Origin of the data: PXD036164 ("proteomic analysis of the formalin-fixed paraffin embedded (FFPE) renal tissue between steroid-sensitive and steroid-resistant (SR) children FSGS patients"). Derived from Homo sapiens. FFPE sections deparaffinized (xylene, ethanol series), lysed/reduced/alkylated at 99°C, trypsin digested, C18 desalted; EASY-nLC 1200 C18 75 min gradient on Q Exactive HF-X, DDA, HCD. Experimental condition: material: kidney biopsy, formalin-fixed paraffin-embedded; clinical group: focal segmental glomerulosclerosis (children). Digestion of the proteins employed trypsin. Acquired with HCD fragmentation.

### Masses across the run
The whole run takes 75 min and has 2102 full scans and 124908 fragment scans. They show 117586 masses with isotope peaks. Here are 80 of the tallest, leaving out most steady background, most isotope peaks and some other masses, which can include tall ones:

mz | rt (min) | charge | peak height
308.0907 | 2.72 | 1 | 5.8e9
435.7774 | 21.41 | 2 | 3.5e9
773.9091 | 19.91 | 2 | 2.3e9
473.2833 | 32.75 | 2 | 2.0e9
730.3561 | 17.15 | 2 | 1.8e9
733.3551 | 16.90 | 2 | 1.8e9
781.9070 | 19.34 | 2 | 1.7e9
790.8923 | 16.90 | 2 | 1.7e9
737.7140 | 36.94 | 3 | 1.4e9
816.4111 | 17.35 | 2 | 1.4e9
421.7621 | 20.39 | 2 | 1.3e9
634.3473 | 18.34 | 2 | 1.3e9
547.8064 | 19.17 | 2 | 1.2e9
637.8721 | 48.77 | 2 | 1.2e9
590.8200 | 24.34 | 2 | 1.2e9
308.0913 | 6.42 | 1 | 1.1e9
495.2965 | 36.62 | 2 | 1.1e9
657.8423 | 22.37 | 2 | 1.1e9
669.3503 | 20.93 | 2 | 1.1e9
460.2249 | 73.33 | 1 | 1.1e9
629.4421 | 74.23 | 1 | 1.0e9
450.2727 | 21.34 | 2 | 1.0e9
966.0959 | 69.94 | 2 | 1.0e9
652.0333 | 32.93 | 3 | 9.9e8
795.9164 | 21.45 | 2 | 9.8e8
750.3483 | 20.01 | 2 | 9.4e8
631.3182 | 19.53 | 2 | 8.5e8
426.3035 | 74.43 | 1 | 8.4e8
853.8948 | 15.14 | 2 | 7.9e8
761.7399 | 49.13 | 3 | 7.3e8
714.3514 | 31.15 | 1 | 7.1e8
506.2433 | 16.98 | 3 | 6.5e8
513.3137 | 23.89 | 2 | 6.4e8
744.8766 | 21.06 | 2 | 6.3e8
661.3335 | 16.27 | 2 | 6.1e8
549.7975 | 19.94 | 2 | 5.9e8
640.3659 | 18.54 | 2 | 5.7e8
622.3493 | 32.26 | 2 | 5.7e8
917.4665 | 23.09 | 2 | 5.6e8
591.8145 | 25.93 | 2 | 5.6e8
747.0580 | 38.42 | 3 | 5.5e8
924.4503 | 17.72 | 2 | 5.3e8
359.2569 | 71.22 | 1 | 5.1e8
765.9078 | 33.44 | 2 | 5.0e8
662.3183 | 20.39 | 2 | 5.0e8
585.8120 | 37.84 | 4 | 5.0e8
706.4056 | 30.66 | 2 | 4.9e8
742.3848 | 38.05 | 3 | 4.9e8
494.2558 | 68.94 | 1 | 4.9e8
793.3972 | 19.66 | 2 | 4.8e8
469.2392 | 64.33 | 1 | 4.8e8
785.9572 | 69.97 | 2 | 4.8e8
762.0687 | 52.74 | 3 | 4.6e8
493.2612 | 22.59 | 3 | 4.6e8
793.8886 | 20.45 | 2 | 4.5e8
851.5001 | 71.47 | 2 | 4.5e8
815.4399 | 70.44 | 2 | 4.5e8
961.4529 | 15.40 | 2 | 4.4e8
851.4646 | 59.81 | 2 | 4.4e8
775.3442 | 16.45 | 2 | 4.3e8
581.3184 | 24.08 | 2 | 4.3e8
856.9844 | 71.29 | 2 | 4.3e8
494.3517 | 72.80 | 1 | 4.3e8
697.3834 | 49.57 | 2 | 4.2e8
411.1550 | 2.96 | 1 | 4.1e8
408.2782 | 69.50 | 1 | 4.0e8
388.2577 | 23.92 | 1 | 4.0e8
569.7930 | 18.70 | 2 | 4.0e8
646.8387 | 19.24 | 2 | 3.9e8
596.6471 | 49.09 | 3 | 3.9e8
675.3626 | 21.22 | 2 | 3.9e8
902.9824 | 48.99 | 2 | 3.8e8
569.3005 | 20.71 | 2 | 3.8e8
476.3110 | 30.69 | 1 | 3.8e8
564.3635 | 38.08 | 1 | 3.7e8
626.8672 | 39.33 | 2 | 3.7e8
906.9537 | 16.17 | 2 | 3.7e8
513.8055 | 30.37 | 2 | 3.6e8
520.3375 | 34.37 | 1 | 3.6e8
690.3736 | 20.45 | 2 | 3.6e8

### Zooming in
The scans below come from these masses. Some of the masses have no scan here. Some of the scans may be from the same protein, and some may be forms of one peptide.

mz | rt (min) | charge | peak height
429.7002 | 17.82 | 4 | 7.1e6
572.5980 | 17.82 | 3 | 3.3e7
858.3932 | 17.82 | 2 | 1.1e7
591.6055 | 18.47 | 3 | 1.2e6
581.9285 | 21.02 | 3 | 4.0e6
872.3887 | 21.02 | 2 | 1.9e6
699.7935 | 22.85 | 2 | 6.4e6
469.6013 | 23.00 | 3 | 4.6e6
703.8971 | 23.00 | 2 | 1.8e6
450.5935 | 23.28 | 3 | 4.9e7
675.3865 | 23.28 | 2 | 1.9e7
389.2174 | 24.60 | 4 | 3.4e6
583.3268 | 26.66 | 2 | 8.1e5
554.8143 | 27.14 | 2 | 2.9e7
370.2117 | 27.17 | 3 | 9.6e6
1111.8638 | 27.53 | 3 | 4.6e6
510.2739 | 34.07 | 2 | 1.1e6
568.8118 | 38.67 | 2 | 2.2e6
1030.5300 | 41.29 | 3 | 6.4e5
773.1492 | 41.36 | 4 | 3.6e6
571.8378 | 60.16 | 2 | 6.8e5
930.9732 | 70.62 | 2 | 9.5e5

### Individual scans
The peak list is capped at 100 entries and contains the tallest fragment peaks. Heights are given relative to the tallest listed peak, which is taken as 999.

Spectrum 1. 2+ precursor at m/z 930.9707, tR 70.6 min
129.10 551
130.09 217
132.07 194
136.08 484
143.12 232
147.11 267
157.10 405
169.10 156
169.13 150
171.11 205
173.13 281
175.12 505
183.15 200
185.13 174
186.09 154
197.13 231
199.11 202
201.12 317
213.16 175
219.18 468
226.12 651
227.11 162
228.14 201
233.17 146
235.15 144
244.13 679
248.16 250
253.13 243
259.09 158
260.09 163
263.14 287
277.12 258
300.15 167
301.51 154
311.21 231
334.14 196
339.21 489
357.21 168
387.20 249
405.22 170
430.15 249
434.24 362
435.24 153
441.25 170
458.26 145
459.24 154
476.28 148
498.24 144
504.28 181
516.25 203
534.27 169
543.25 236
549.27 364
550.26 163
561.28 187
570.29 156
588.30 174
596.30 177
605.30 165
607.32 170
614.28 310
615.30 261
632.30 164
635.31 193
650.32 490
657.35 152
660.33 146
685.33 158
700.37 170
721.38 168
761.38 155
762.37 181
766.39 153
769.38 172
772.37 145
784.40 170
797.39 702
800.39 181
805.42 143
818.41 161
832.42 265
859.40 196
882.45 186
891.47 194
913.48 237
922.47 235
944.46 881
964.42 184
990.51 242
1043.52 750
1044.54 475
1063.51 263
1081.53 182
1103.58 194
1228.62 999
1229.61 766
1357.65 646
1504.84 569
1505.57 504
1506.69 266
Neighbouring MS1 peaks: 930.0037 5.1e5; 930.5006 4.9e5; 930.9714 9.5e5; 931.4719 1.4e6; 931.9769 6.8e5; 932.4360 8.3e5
Putative peptide: GVSLFEGQVFFTDWTK [high, 99%]
Source protein: Low-density lipoprotein receptor-related protein 2 (LRP2, P98164)
Interpreted peaks: 129.10 -> a2 | 130.09 -> y1-NH3 | 147.11 -> y1 | 157.10 -> b2 | 226.12 -> b3-H2O | 244.13 -> b3 | 248.16 -> y2 | 334.14 -> int. FEG | 339.21 -> b4-H2O | 357.21 -> b4 | 434.24 -> y3 | 504.28 -> b5 | 549.27 -> y4 | 632.30 -> y5-H2O | 650.32 -> y5 | 797.39 -> y6 | 800.39 -> b8-H2O | 818.41 -> b8 | 922.47 -> p-NH3^2+ | 944.46 -> y7 | 1043.52 -> y8 | 1228.62 -> y10 | 1357.65 -> y11

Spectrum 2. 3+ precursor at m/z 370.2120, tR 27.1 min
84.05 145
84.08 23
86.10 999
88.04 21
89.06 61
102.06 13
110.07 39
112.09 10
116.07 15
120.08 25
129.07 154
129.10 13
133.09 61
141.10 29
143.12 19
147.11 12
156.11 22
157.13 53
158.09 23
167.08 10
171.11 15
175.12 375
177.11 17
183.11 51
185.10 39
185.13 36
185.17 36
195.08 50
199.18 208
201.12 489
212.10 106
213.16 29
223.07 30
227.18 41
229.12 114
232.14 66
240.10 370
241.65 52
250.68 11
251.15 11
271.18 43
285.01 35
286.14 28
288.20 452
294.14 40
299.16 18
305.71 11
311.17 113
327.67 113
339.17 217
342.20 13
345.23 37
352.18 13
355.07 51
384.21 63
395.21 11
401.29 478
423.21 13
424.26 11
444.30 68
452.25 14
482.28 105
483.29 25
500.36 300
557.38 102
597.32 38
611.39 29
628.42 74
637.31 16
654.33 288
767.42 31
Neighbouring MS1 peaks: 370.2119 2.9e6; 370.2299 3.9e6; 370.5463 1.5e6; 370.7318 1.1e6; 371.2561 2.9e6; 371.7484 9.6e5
Putative peptide: DLLIGDIHGR [high, 99%]
Source protein: Low-density lipoprotein receptor-related protein 2 (LRP2, P98164)
Interpreted peaks: 86.10 -> L/I immonium | 88.04 -> a1 | 110.07 -> H immonium | 112.09 -> R-NH3 immonium | 143.12 -> int. IG-CO | 158.09 -> y1-NH3 | 171.11 -> int. IG | 175.12 -> y1 | 185.10 -> y3^2+ | 199.18 -> int. LL-CO | 201.12 -> a2 | 227.18 -> int. LL | 229.12 -> b2 | 232.14 -> y2 | 241.65 -> y4^2+ | 251.15 -> int. IH | 286.14 -> int. IGD | 299.16 -> y5^2+ | 327.67 -> y6^2+ | 342.20 -> b3 | 352.18 -> y3-NH3 | 384.21 -> y7^2+ | 482.28 -> y4 | 597.32 -> y5 | 637.31 -> y6-NH3 | 654.33 -> y6 | 767.42 -> y7

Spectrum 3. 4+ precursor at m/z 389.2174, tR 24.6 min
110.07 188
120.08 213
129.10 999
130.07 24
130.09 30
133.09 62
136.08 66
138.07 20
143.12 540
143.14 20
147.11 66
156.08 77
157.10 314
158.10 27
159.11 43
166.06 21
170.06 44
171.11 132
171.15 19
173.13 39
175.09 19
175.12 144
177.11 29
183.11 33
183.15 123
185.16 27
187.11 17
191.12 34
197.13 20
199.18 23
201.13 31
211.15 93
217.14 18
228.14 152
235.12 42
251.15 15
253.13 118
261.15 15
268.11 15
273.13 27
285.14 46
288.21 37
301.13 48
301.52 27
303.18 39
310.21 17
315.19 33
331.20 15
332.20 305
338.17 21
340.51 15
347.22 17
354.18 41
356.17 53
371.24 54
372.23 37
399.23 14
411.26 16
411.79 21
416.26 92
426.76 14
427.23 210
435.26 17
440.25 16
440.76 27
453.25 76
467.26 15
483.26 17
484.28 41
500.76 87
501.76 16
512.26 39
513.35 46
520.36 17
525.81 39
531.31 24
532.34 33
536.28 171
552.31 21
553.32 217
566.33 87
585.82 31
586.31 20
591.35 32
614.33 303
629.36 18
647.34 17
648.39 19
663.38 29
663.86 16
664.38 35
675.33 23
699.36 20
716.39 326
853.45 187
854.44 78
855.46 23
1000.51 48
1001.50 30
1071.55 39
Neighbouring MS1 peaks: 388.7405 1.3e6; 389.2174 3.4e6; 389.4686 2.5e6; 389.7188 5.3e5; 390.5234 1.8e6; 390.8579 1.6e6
Putative peptide: GVAVGVAFHYHLQR [high, 99%]
Source protein: Low-density lipoprotein receptor-related protein 2 (LRP2, P98164)
Interpreted peaks: 110.07 -> H immonium | 120.08 -> F immonium | 129.10 -> a2 | 136.08 -> Y immonium | 143.12 -> int. VA-CO | 157.10 -> b2 | 171.11 -> int. VA | 175.12 -> y1 | 228.14 -> b3 | 251.15 -> int. HL | 273.13 -> int. HY-CO | 285.14 -> int. FH | 301.13 -> int. HY | 303.18 -> y2 | 416.26 -> y3 | 427.23 -> y6^2+ | 500.76 -> y7^2+ | 536.28 -> y8^2+ | 553.32 -> y4 | 585.82 -> y9^2+ | 614.33 -> y10^2+ | 663.86 -> y11^2+ | 699.36 -> y5-NH3 | 716.39 -> y5 | 853.45 -> y6 | 1000.51 -> y7 | 1071.55 -> y8

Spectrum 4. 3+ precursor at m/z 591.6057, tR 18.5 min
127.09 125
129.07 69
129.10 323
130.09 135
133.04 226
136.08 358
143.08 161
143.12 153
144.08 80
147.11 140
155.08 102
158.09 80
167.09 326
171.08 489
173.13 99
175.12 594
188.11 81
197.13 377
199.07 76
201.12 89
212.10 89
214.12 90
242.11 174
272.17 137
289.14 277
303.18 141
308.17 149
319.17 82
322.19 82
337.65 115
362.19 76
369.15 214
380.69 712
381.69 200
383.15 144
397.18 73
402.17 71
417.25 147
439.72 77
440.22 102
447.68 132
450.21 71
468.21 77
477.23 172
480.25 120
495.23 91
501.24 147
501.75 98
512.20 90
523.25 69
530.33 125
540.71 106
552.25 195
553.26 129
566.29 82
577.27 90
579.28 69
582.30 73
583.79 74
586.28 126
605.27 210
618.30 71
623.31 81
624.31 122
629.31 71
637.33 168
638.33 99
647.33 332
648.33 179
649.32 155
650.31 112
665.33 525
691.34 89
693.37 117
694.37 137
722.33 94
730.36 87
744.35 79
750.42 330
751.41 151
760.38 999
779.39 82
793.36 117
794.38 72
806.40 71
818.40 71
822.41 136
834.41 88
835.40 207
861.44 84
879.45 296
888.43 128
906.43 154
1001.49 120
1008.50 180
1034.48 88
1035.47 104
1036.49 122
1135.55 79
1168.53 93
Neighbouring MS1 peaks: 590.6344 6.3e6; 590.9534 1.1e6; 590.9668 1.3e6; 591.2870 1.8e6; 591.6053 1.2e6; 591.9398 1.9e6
Putative peptide: H[Carbamidomethyl]LC[Carbamidomethyl]HC[Carbamidomethyl]EEGYILER [low, 55%]; or [Carbamidomethyl]-HLC[Carbamidomethyl]HC[Carbamidomethyl]EEGYILER [very low, 15%]
Localization is not certain.
Source protein: Low-density lipoprotein receptor-related protein 2 (LRP2, P98164), if the peptide is right
Interpreted peaks for the first candidate: 133.04 -> C(cam) immonium | 136.08 -> Y immonium | 158.09 -> y1-NH3 | 167.09 -> a1 | 175.12 -> y1 | 308.17 -> b2 | 383.15 -> b5^2+ | 417.25 -> y3 | 440.22 -> a3 | 447.68 -> b6^2+ | 468.21 -> b3 | 512.20 -> b7^2+ | 530.33 -> y4 | 540.71 -> b8^2+ | 577.27 -> a4 | 605.27 -> b4 | 750.42 -> y6 | 861.44 -> y7-H2O | 879.45 -> y7 | 1008.50 -> y8 | 1168.53 -> y9

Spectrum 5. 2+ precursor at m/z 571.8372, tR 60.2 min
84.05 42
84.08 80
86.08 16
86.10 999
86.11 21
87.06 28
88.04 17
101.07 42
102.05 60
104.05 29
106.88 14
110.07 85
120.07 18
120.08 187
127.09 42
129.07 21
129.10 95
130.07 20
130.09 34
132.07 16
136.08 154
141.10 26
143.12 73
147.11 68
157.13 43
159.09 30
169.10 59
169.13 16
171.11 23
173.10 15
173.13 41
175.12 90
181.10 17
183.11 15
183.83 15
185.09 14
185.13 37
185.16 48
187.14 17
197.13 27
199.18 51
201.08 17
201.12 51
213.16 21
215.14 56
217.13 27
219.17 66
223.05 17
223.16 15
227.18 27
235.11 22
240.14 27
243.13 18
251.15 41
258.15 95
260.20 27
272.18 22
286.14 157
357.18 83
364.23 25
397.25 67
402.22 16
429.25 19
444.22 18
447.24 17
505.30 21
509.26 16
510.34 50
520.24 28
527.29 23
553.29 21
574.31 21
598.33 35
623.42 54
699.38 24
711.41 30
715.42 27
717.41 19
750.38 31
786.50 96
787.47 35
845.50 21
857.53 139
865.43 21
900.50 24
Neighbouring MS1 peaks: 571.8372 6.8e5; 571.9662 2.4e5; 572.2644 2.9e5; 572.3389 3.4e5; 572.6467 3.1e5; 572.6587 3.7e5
Putative peptide: [Formyl]-SGIAYILHLK [medium, 80%]
Source protein: Low-density lipoprotein receptor-related protein 2 (LRP2, P98164), if the peptide is right
Interpreted peaks: 84.08 -> K-NH3 immonium | 86.10 -> L/I immonium | 88.04 -> a1 | 110.07 -> H immonium | 129.10 -> y1-H2O | 130.09 -> y1-NH3 | 136.08 -> Y immonium | 143.12 -> int. GI-CO | 147.11 -> y1 | 157.13 -> int. IA-CO | 171.11 -> int. GI | 185.13 -> int. IA | 199.18 -> int. IL-CO | 223.16 -> int. LH-CO | 227.18 -> int. IL | 235.11 -> int. AY | 251.15 -> int. LH | 258.15 -> a3 | 260.20 -> y2 | 286.14 -> b3 | 357.18 -> b4 | 397.25 -> y3 | 510.34 -> y4 | 520.24 -> b5 | 623.42 -> y5 | 786.50 -> y6 | 857.53 -> y7

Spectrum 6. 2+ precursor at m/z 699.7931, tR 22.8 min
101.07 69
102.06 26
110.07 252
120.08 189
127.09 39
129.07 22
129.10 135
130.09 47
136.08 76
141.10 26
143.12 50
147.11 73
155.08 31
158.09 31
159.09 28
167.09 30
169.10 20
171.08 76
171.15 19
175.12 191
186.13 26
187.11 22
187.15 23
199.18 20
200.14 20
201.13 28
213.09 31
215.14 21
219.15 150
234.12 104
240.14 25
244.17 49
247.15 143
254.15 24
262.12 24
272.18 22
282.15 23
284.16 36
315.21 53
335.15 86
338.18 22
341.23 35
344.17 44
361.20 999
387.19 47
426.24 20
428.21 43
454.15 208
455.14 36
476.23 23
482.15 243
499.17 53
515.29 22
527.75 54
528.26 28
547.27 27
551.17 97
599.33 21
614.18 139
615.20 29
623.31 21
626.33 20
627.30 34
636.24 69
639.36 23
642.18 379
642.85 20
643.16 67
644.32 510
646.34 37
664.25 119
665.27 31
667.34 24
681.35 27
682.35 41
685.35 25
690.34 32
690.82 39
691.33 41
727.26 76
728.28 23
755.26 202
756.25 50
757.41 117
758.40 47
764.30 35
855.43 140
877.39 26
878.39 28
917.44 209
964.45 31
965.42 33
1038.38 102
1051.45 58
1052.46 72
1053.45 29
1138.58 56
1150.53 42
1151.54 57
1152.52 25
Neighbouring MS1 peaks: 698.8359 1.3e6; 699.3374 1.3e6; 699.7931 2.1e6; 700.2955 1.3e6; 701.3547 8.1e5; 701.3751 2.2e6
Putative peptide: C[Pyro-carbamidomethyl]GSGHC[Carbamidomethyl]IPADWR [medium, 70%]
Source protein: Low-density lipoprotein receptor-related protein 2 (LRP2, P98164), if the peptide is right
Interpreted peaks: 110.07 -> H immonium | 141.10 -> int. PA-CO | 158.09 -> y1-NH3 | 159.09 -> W immonium | 169.10 -> int. PA | 175.12 -> y1 | 344.17 -> y2-NH3 | 361.20 -> y2 | 454.15 -> a5 | 476.23 -> y3 | 482.15 -> b5 | 527.75 -> y8^2+ | 547.27 -> y4 | 614.18 -> a6 | 627.30 -> y5-NH3 | 642.18 -> b6 | 644.32 -> y5 | 727.26 -> a7 | 755.26 -> b7 | 757.41 -> y6 | 917.44 -> y7 | 1038.38 -> b10

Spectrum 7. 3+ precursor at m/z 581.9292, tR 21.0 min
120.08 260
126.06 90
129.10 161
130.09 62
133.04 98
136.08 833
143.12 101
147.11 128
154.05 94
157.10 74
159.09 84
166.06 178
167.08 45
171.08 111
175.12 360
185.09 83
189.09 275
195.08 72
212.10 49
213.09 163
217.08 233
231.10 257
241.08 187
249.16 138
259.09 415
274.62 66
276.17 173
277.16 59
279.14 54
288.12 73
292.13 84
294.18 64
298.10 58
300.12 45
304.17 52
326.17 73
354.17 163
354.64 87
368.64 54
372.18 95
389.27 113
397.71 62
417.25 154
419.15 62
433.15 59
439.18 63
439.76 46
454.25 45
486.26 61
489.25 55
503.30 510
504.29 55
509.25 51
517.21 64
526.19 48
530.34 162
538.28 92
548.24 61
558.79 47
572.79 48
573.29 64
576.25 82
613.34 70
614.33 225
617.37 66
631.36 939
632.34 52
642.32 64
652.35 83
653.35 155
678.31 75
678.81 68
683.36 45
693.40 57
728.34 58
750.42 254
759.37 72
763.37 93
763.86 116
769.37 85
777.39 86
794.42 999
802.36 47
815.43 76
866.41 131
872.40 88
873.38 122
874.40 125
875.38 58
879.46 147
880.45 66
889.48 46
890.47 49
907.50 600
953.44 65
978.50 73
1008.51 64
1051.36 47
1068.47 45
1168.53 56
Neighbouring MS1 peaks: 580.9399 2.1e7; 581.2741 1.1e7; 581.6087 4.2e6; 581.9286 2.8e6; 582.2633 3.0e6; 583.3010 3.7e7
Putative peptide: [Formyl]-HLC[Carbamidomethyl]HC[Carbamidomethyl]EEGYILER [fairly high, 85%]
Source protein: Low-density lipoprotein receptor-related protein 2 (LRP2, P98164)
Interpreted peaks: 133.04 -> C(cam) immonium | 136.08 -> Y immonium | 166.06 -> b1 | 175.12 -> y1 | 279.14 -> b2 | 304.17 -> y2 | 368.64 -> b5^2+ | 417.25 -> y3 | 433.15 -> b6^2+ | 439.18 -> b3 | 526.19 -> b8^2+ | 530.34 -> y4 | 548.24 -> a4 | 576.25 -> b4 | 693.40 -> y5 | 750.42 -> y6 | 879.46 -> y7 | 1008.51 -> y8 | 1051.36 -> b8 | 1168.53 -> y9

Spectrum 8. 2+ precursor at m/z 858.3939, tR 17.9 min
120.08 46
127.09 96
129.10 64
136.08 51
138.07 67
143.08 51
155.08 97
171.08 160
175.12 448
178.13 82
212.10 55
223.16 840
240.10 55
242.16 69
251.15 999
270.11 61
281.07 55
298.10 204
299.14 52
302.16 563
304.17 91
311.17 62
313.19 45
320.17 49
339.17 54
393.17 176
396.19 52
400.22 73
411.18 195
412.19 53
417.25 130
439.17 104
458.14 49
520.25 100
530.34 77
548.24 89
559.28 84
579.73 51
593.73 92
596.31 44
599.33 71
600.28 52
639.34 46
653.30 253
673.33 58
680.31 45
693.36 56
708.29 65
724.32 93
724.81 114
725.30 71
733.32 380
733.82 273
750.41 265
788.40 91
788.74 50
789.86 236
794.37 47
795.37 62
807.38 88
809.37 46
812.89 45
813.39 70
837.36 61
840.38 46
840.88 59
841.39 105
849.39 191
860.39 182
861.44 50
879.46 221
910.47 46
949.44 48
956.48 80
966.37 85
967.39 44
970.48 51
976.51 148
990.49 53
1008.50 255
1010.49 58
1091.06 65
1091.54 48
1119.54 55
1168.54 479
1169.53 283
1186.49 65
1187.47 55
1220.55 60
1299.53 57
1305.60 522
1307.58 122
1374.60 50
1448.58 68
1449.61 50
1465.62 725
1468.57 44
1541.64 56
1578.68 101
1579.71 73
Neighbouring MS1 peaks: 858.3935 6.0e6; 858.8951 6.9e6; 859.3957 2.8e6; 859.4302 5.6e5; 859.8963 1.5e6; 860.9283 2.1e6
Compared with scan 7, this peptide measures about 27.99 Da lighter. Recurring here: scan 7's y1, y2, y3, y4, y6, y7, y8 and y9. Shifted by that mass: that scan's b2 to 251.15, b3 to 411.18.
Putative peptide: HLC[Carbamidomethyl]HC[Carbamidomethyl]EEGYILER [high, 99%]
Source protein: Low-density lipoprotein receptor-related protein 2 (LRP2, P98164)
Interpreted peaks: 136.08 -> Y immonium | 175.12 -> y1 | 223.16 -> a2 | 251.15 -> b2 | 270.11 -> int. C[Carbamidomethyl]H-CO | 298.10 -> int. C[Carbamidomethyl]H | 304.17 -> y2 | 393.17 -> b3-H2O | 400.22 -> y3-NH3 | 411.18 -> b3 | 417.25 -> y3 | 520.25 -> a4 | 530.34 -> y4 | 548.24 -> b4 | 593.73 -> b9^2+ | 653.30 -> y10^2+ | 724.32 -> y11-H2O^2+ | 724.81 -> y11-NH3^2+ | 733.32 -> y11^2+ | 750.41 -> y6 | 789.86 -> y12^2+ | 849.39 -> p-H2O^2+ | 861.44 -> y7-H2O | 879.46 -> y7 | 966.37 -> b7 | 990.49 -> y8-H2O | 1008.50 -> y8 | 1168.54 -> y9 | 1299.53 -> b10 | 1305.60 -> y10 | 1448.58 -> y11-NH3 | 1465.62 -> y11 | 1541.64 -> b12 | 1578.68 -> y12

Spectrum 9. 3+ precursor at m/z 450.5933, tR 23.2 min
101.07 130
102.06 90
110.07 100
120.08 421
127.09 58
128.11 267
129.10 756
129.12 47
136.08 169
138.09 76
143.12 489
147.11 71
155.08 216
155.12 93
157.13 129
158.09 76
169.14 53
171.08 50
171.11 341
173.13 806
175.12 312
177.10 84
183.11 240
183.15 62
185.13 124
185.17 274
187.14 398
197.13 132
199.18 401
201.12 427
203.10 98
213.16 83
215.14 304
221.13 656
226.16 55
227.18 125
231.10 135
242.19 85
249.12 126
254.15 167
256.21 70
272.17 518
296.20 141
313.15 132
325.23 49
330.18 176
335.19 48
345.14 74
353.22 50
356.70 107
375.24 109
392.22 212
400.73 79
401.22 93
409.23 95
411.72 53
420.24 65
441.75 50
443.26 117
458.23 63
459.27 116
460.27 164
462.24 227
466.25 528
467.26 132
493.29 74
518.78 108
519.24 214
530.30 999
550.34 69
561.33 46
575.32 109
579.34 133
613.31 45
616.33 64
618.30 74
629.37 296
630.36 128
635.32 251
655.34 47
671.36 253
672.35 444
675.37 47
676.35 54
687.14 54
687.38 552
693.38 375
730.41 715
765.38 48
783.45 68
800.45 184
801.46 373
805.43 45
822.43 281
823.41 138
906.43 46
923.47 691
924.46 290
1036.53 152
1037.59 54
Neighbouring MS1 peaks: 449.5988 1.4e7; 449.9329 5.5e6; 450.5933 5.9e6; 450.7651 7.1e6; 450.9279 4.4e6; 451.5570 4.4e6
Putative peptide: VTLITENLGHPR [high, 99%]
Source protein: Low-density lipoprotein receptor-related protein 2 (LRP2, P98164)
Interpreted peaks: 102.06 -> E immonium | 110.07 -> H immonium | 158.09 -> y1-NH3 | 173.13 -> a2 | 175.12 -> y1 | 183.11 -> b2-H2O | 201.12 -> b2 | 272.17 -> y2 | 296.20 -> b3-H2O | 345.14 -> int. TEN | 409.23 -> y3 | 411.72 -> y7^2+ | 458.23 -> int. ITEN | 462.24 -> y8^2+ | 466.25 -> y4 | 518.78 -> y9^2+ | 579.34 -> y5 | 693.38 -> y6 | 822.43 -> y7 | 923.47 -> y8

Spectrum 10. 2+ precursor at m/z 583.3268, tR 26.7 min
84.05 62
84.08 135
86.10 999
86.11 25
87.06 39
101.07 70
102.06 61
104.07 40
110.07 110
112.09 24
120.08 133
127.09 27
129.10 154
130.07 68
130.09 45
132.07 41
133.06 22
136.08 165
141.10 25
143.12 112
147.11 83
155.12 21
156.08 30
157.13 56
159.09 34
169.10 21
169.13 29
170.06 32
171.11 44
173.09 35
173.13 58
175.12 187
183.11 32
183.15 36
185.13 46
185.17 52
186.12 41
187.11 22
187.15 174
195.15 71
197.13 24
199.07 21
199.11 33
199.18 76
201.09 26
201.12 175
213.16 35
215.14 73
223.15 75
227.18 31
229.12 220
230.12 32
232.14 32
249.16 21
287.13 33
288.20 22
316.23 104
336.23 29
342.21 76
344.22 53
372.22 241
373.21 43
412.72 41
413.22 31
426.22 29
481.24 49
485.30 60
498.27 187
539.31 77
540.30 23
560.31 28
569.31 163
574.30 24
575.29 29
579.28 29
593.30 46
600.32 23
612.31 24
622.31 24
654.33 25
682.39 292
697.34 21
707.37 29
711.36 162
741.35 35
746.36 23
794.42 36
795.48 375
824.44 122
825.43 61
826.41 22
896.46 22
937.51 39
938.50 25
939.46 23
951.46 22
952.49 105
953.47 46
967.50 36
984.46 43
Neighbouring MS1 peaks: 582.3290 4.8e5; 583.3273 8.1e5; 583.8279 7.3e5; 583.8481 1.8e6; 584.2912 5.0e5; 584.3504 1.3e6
Against scan 2, the neutral mass is about 57.02 Da heavier. Shared peaks include that scan's b2, b3, y1 and y2. Shifted by that mass, divided by the ion's charge: scan 2's y4 to 539.31, y5 to 654.33, y6 to 711.36, y7 to 824.44, y7^2+ to 412.72.
Putative peptide: DLLIGDIH[Carbamidomethyl]GR [fairly high, 90%]
Source protein: Low-density lipoprotein receptor-related protein 2 (LRP2, P98164)
Interpreted peaks: 86.10 -> L/I immonium | 110.07 -> H immonium | 112.09 -> R-NH3 immonium | 175.12 -> y1 | 201.12 -> a2 | 229.12 -> b2 | 232.14 -> y2 | 342.21 -> b3 | 412.72 -> y7^2+ | 426.22 -> y3 | 539.31 -> y4 | 654.33 -> y5 | 711.36 -> y6 | 824.44 -> y7 | 937.51 -> y8

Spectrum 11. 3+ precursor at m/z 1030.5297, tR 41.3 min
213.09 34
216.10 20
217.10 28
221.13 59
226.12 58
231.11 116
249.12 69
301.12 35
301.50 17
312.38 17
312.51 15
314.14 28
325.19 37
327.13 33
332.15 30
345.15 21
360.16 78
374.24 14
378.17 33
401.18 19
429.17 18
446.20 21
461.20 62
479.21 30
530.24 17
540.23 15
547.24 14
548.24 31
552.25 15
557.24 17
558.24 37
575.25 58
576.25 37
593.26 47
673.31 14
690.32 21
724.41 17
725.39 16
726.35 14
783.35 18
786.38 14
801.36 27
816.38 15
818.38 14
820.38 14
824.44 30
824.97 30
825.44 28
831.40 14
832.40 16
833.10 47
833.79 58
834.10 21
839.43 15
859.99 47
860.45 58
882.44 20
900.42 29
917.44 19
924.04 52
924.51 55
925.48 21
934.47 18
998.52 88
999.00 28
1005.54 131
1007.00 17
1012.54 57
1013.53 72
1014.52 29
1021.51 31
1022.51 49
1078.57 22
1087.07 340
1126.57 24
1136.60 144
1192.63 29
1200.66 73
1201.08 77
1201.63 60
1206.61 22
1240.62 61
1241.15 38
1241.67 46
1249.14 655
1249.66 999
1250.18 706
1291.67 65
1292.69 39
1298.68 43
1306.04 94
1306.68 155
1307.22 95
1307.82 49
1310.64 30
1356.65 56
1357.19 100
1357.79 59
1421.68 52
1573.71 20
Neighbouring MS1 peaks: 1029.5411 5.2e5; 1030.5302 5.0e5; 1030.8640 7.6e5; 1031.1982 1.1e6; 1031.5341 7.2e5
Putative peptide: FTETNPQVYYQASLRPYGVTVYHSLR [fairly high, 90%]
Source protein: Low-density lipoprotein receptor-related protein 2 (LRP2, P98164)
Interpreted peaks: 221.13 -> a2 | 231.11 -> b2-H2O | 249.12 -> b2 | 325.19 -> int. PQV | 360.16 -> b3-H2O | 378.17 -> b3 | 461.20 -> b4-H2O | 479.21 -> b4 | 575.25 -> b5-H2O | 593.26 -> b5 | 690.32 -> b6 | 724.41 -> y12^2+ | 801.36 -> b7-NH3 | 818.38 -> b7 | 824.44 -> y14^2+ | 900.42 -> b8-NH3 | 917.44 -> b8 | 1005.54 -> y17^2+ | 1014.52 -> y9-NH3 | 1021.51 -> b17-NH3^2+ | 1078.57 -> y18-NH3^2+ | 1087.07 -> y18^2+ | 1136.60 -> y19^2+ | 1240.62 -> y21-NH3^2+ | 1249.14 -> y21^2+ | 1291.67 -> y11

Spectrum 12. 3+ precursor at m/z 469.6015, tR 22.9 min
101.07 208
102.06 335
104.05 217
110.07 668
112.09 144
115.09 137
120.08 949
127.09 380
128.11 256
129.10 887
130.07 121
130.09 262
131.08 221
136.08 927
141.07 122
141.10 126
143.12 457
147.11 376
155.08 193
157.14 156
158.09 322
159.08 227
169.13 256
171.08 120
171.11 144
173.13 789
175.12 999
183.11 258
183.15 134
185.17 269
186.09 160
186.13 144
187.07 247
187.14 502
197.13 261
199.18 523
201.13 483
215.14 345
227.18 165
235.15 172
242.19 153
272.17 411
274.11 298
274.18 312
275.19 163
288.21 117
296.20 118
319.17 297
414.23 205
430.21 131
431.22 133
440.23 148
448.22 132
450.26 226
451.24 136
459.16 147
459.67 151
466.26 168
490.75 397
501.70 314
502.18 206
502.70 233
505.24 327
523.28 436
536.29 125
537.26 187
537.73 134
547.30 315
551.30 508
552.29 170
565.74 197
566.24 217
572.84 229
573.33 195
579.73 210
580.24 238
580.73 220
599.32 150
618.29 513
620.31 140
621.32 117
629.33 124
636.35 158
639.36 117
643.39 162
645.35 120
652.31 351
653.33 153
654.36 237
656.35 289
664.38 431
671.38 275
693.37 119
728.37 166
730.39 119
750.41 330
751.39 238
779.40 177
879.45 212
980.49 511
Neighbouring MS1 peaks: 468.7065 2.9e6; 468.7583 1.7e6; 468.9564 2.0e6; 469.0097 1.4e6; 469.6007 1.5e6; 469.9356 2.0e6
Relative to scan 9, the neutral mass is about 57.02 Da heavier. The peaks in common include that scan's b2, y1 and y2. Shifted by that mass: that scan's y3 to 466.26, y4 to 523.28, y5 to 636.35, y6 to 750.41, y7 to 879.45.
Putative peptide: VTLITENLGH[Carbamidomethyl]PR [fairly high, 90%]
Source protein: Low-density lipoprotein receptor-related protein 2 (LRP2, P98164)
Interpreted peaks: 102.06 -> E immonium | 110.07 -> H immonium | 112.09 -> R-NH3 immonium | 158.09 -> y1-NH3 | 173.13 -> a2 | 175.12 -> y1 | 183.11 -> b2-H2O | 201.13 -> b2 | 272.17 -> y2 | 431.22 -> y7-H2O^2+ | 440.23 -> y7^2+ | 466.26 -> y3 | 490.75 -> y8^2+ | 523.28 -> y4 | 547.30 -> y9^2+ | 636.35 -> y5 | 639.36 -> b6-H2O | 645.35 -> y11-H2O^2+ | 654.36 -> y11^2+ | 750.41 -> y6 | 879.45 -> y7 | 980.49 -> y8

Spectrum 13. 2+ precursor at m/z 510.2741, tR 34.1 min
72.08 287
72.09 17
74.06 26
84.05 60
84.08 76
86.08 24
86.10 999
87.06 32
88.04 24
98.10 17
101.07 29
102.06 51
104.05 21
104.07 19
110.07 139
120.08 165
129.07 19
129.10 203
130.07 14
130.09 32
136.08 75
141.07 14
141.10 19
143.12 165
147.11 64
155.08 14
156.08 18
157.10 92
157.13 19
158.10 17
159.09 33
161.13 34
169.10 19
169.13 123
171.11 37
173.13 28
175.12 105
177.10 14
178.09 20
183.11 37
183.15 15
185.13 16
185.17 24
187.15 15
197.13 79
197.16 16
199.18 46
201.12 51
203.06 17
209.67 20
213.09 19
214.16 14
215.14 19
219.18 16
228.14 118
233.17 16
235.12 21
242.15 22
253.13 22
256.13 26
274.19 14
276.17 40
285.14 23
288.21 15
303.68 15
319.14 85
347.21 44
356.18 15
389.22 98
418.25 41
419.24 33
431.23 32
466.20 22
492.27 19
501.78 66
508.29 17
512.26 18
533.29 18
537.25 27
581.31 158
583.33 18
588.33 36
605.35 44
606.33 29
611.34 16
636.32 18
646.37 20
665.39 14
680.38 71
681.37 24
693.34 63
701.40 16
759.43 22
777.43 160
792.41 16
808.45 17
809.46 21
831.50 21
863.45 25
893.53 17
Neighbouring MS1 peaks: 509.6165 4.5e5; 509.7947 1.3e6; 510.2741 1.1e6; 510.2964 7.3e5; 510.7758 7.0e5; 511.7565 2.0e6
Relative to scan 3, this peptide measures about 534.31 Da lighter. Shared peaks include scan 3's b2 and b3. Shifted by that mass: scan 3's y6 to 319.14 (y2 here), y7 to 466.20 (y3 here), y8 to 537.25 (y4 here).
Putative peptide: GVAVGVAFHY [fairly high, 90%]
Source protein: Low-density lipoprotein receptor-related protein 2 (LRP2, P98164)
Interpreted peaks: 72.08 -> V immonium | 110.07 -> H immonium | 120.08 -> F immonium | 129.10 -> a2 | 136.08 -> Y immonium | 157.10 -> b2 | 228.14 -> b3 | 319.14 -> y2 | 466.20 -> y3 | 537.25 -> y4 | 636.32 -> y5 | 693.34 -> y6 | 701.40 -> b8 | 792.41 -> y7 | 863.45 -> y8

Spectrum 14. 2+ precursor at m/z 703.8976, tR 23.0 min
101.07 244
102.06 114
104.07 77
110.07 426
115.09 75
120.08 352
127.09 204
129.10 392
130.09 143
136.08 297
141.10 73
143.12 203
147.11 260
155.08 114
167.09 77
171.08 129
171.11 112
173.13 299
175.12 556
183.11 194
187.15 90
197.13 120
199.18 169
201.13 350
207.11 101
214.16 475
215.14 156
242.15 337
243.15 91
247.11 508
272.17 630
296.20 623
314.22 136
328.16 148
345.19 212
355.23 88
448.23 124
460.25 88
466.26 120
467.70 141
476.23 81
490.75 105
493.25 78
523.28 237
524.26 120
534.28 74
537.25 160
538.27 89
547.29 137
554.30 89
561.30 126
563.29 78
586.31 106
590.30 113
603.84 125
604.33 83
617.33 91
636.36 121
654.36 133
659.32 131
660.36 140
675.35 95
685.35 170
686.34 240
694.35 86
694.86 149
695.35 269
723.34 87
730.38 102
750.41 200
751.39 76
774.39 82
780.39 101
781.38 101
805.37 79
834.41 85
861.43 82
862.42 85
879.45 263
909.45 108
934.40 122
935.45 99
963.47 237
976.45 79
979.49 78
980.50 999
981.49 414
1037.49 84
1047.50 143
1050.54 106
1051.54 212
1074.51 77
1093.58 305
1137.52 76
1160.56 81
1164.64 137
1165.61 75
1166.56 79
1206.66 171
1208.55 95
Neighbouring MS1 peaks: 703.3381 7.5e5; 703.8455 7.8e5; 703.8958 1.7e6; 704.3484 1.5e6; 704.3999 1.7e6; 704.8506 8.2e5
The same neutral mass as scan 12, at another charge and at about the same time. The peaks in common include that scan's y4, y5, y6, y7, y8, y8^2+, y9^2+ and y11^2+.
Putative peptide: VTLITENLGH[Carbamidomethyl]PR [fairly high, 90%]
Source protein: Low-density lipoprotein receptor-related protein 2 (LRP2, P98164)
Interpreted peaks: 102.06 -> E immonium | 110.07 -> H immonium | 173.13 -> a2 | 175.12 -> y1 | 183.11 -> b2-H2O | 201.13 -> b2 | 272.17 -> y2 | 296.20 -> b3-H2O | 466.26 -> y3 | 490.75 -> y8^2+ | 523.28 -> y4 | 547.29 -> y9^2+ | 603.84 -> y10^2+ | 636.36 -> y5 | 654.36 -> y11^2+ | 750.41 -> y6 | 861.43 -> y7-H2O | 862.42 -> y7-NH3 | 879.45 -> y7 | 963.47 -> y8-NH3 | 980.50 -> y8 | 1093.58 -> y9 | 1206.66 -> y10

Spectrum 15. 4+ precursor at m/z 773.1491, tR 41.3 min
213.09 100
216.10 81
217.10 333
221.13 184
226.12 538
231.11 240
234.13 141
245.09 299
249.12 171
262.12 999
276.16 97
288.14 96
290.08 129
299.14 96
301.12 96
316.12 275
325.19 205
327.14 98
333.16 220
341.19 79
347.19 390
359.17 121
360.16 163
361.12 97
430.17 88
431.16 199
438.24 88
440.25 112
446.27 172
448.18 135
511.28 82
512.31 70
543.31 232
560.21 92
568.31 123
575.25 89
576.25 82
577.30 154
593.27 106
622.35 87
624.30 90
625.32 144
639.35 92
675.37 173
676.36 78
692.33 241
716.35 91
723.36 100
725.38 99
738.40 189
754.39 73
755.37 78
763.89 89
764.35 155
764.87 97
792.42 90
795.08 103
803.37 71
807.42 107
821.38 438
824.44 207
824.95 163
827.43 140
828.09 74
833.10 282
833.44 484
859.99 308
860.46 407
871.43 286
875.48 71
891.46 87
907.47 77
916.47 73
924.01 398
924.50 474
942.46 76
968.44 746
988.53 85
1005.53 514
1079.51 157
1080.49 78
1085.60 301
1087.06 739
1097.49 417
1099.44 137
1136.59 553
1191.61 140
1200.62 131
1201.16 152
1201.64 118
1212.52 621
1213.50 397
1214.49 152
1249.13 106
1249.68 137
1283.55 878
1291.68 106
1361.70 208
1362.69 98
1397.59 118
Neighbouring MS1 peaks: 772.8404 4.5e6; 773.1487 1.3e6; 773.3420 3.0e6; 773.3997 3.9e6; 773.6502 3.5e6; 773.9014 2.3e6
The same neutral mass as scan 11, at another charge and at about the same time. Shared peaks include that scan's b2, y11, y14^2+, y17^2+, y18^2+, y19^2+ and y21^2+.
Putative peptide: FTETNPQVYYQASLRPYGVTVYHSLR [fairly high, 90%]
Source protein: Low-density lipoprotein receptor-related protein 2 (LRP2, P98164)
Interpreted peaks: 221.13 -> a2 | 231.11 -> b2-H2O | 249.12 -> b2 | 325.19 -> int. PQV | 360.16 -> b3-H2O | 438.24 -> y7^2+ | 575.25 -> b5-H2O | 675.37 -> y5 | 824.44 -> y14^2+ | 833.10 -> y21^3+ | 833.44 -> y21^3+ isotope | 859.99 -> y15^2+ | 875.48 -> y7 | 924.01 -> y16^2+ | 1005.53 -> y17^2+ | 1080.49 -> b9 | 1087.06 -> y18^2+ | 1136.59 -> y19^2+ | 1191.61 -> y20-H2O^2+ | 1200.62 -> y20^2+ | 1249.13 -> y21^2+ | 1291.68 -> y11
Probably mixed in: FNADEFEDMVAEK [z=2] - 262.12 -> b2 | 276.16 -> y2 | 333.16 -> b3 | 347.19 -> y3 | 448.18 -> b4 | 577.30 -> y5 | 692.33 -> y6 | 968.44 -> y8 | 1283.55 -> y11 | 1397.59 -> y12

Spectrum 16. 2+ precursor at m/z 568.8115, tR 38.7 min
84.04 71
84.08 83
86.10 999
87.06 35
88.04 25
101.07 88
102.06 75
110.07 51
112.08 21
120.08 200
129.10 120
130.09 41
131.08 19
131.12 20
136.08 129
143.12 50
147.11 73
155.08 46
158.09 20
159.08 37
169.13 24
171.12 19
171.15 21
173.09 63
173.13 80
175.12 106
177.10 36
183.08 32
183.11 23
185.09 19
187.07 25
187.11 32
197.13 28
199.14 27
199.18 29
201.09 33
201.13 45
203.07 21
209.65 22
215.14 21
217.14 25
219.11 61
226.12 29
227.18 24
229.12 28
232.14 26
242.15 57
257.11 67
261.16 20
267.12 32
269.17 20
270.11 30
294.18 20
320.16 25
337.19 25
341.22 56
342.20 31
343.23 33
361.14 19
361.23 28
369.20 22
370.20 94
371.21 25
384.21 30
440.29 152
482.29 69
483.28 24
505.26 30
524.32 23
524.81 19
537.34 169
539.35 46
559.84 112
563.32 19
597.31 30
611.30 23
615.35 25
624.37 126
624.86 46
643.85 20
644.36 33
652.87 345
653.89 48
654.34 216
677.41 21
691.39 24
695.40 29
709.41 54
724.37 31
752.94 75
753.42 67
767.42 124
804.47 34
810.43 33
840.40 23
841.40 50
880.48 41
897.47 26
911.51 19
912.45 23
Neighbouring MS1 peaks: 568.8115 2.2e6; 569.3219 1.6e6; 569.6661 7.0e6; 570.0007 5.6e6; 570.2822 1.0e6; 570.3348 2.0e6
Compared with scan 2, the neutral mass is about 27.99 Da heavier. Recurring here: scan 2's y1, y2, y4, y5, y6, y7 and y7^2+. Moved by the same mass: that scan's b2 to 257.11, b3 to 370.20.
Putative peptide: [Formyl]-DLLIGDIHGR [medium, 80%]
Source protein: Low-density lipoprotein receptor-related protein 2 (LRP2, P98164), if the peptide is right
Interpreted peaks: 86.10 -> L/I immonium | 88.04 -> D immonium | 110.07 -> H immonium | 158.09 -> y1-NH3 | 175.12 -> y1 | 229.12 -> a2 | 232.14 -> y2 | 257.11 -> b2 | 342.20 -> a3 | 369.20 -> y3 | 370.20 -> b3 | 384.21 -> y7^2+ | 482.29 -> y4 | 483.28 -> b4 | 597.31 -> y5 | 654.34 -> y6 | 767.42 -> y7

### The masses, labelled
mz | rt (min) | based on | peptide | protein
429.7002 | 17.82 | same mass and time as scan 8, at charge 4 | HLC[Carbamidomethyl]HC[Carbamidomethyl]EEGYILER | LRP2
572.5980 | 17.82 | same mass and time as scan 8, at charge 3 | HLC[Carbamidomethyl]HC[Carbamidomethyl]EEGYILER | LRP2
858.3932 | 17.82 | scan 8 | HLC[Carbamidomethyl]HC[Carbamidomethyl]EEGYILER | LRP2
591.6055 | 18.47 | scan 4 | H[Carbamidomethyl]LC[Carbamidomethyl]HC[Carbamidomethyl]EEGYILER (uncertain) | LRP2, if the peptide is right
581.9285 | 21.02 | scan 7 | [Formyl]-HLC[Carbamidomethyl]HC[Carbamidomethyl]EEGYILER | LRP2
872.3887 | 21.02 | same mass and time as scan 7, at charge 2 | [Formyl]-HLC[Carbamidomethyl]HC[Carbamidomethyl]EEGYILER | LRP2
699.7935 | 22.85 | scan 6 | C[Pyro-carbamidomethyl]GSGHC[Carbamidomethyl]IPADWR (uncertain) | LRP2, if the peptide is right
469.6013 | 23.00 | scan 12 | VTLITENLGH[Carbamidomethyl]PR | LRP2
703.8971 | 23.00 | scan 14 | VTLITENLGH[Carbamidomethyl]PR | LRP2
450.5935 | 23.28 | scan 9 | VTLITENLGHPR | LRP2
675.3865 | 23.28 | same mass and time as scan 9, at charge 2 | VTLITENLGHPR | LRP2
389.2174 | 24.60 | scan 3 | GVAVGVAFHYHLQR | LRP2
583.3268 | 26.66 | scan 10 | DLLIGDIH[Carbamidomethyl]GR | LRP2
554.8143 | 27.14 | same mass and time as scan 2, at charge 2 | DLLIGDIHGR | LRP2
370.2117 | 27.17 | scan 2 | DLLIGDIHGR | LRP2
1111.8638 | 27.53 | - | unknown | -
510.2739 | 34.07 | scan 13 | GVAVGVAFHY | LRP2
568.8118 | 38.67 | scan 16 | [Formyl]-DLLIGDIHGR (uncertain) | LRP2, if the peptide is right
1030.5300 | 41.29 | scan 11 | FTETNPQVYYQASLRPYGVTVYHSLR | LRP2
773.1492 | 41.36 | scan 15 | FTETNPQVYYQASLRPYGVTVYHSLR | LRP2
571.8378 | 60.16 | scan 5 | [Formyl]-SGIAYILHLK (uncertain) | LRP2, if the peptide is right
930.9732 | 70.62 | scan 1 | GVSLFEGQVFFTDWTK | LRP2

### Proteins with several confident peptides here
- Scans 1, 2, 3, 7, 8, 9, 10, 11, 12, 13, 14 and 15: 7 peptides of Low-density lipoprotein receptor-related protein 2 (LRP2, P98164). These scans cover residues 369-381, 403-412, 424-437, 502-513, 606-621 and 630-655 of its 4655 residues. Scans 4, 5, 6 and 16 may belong here too.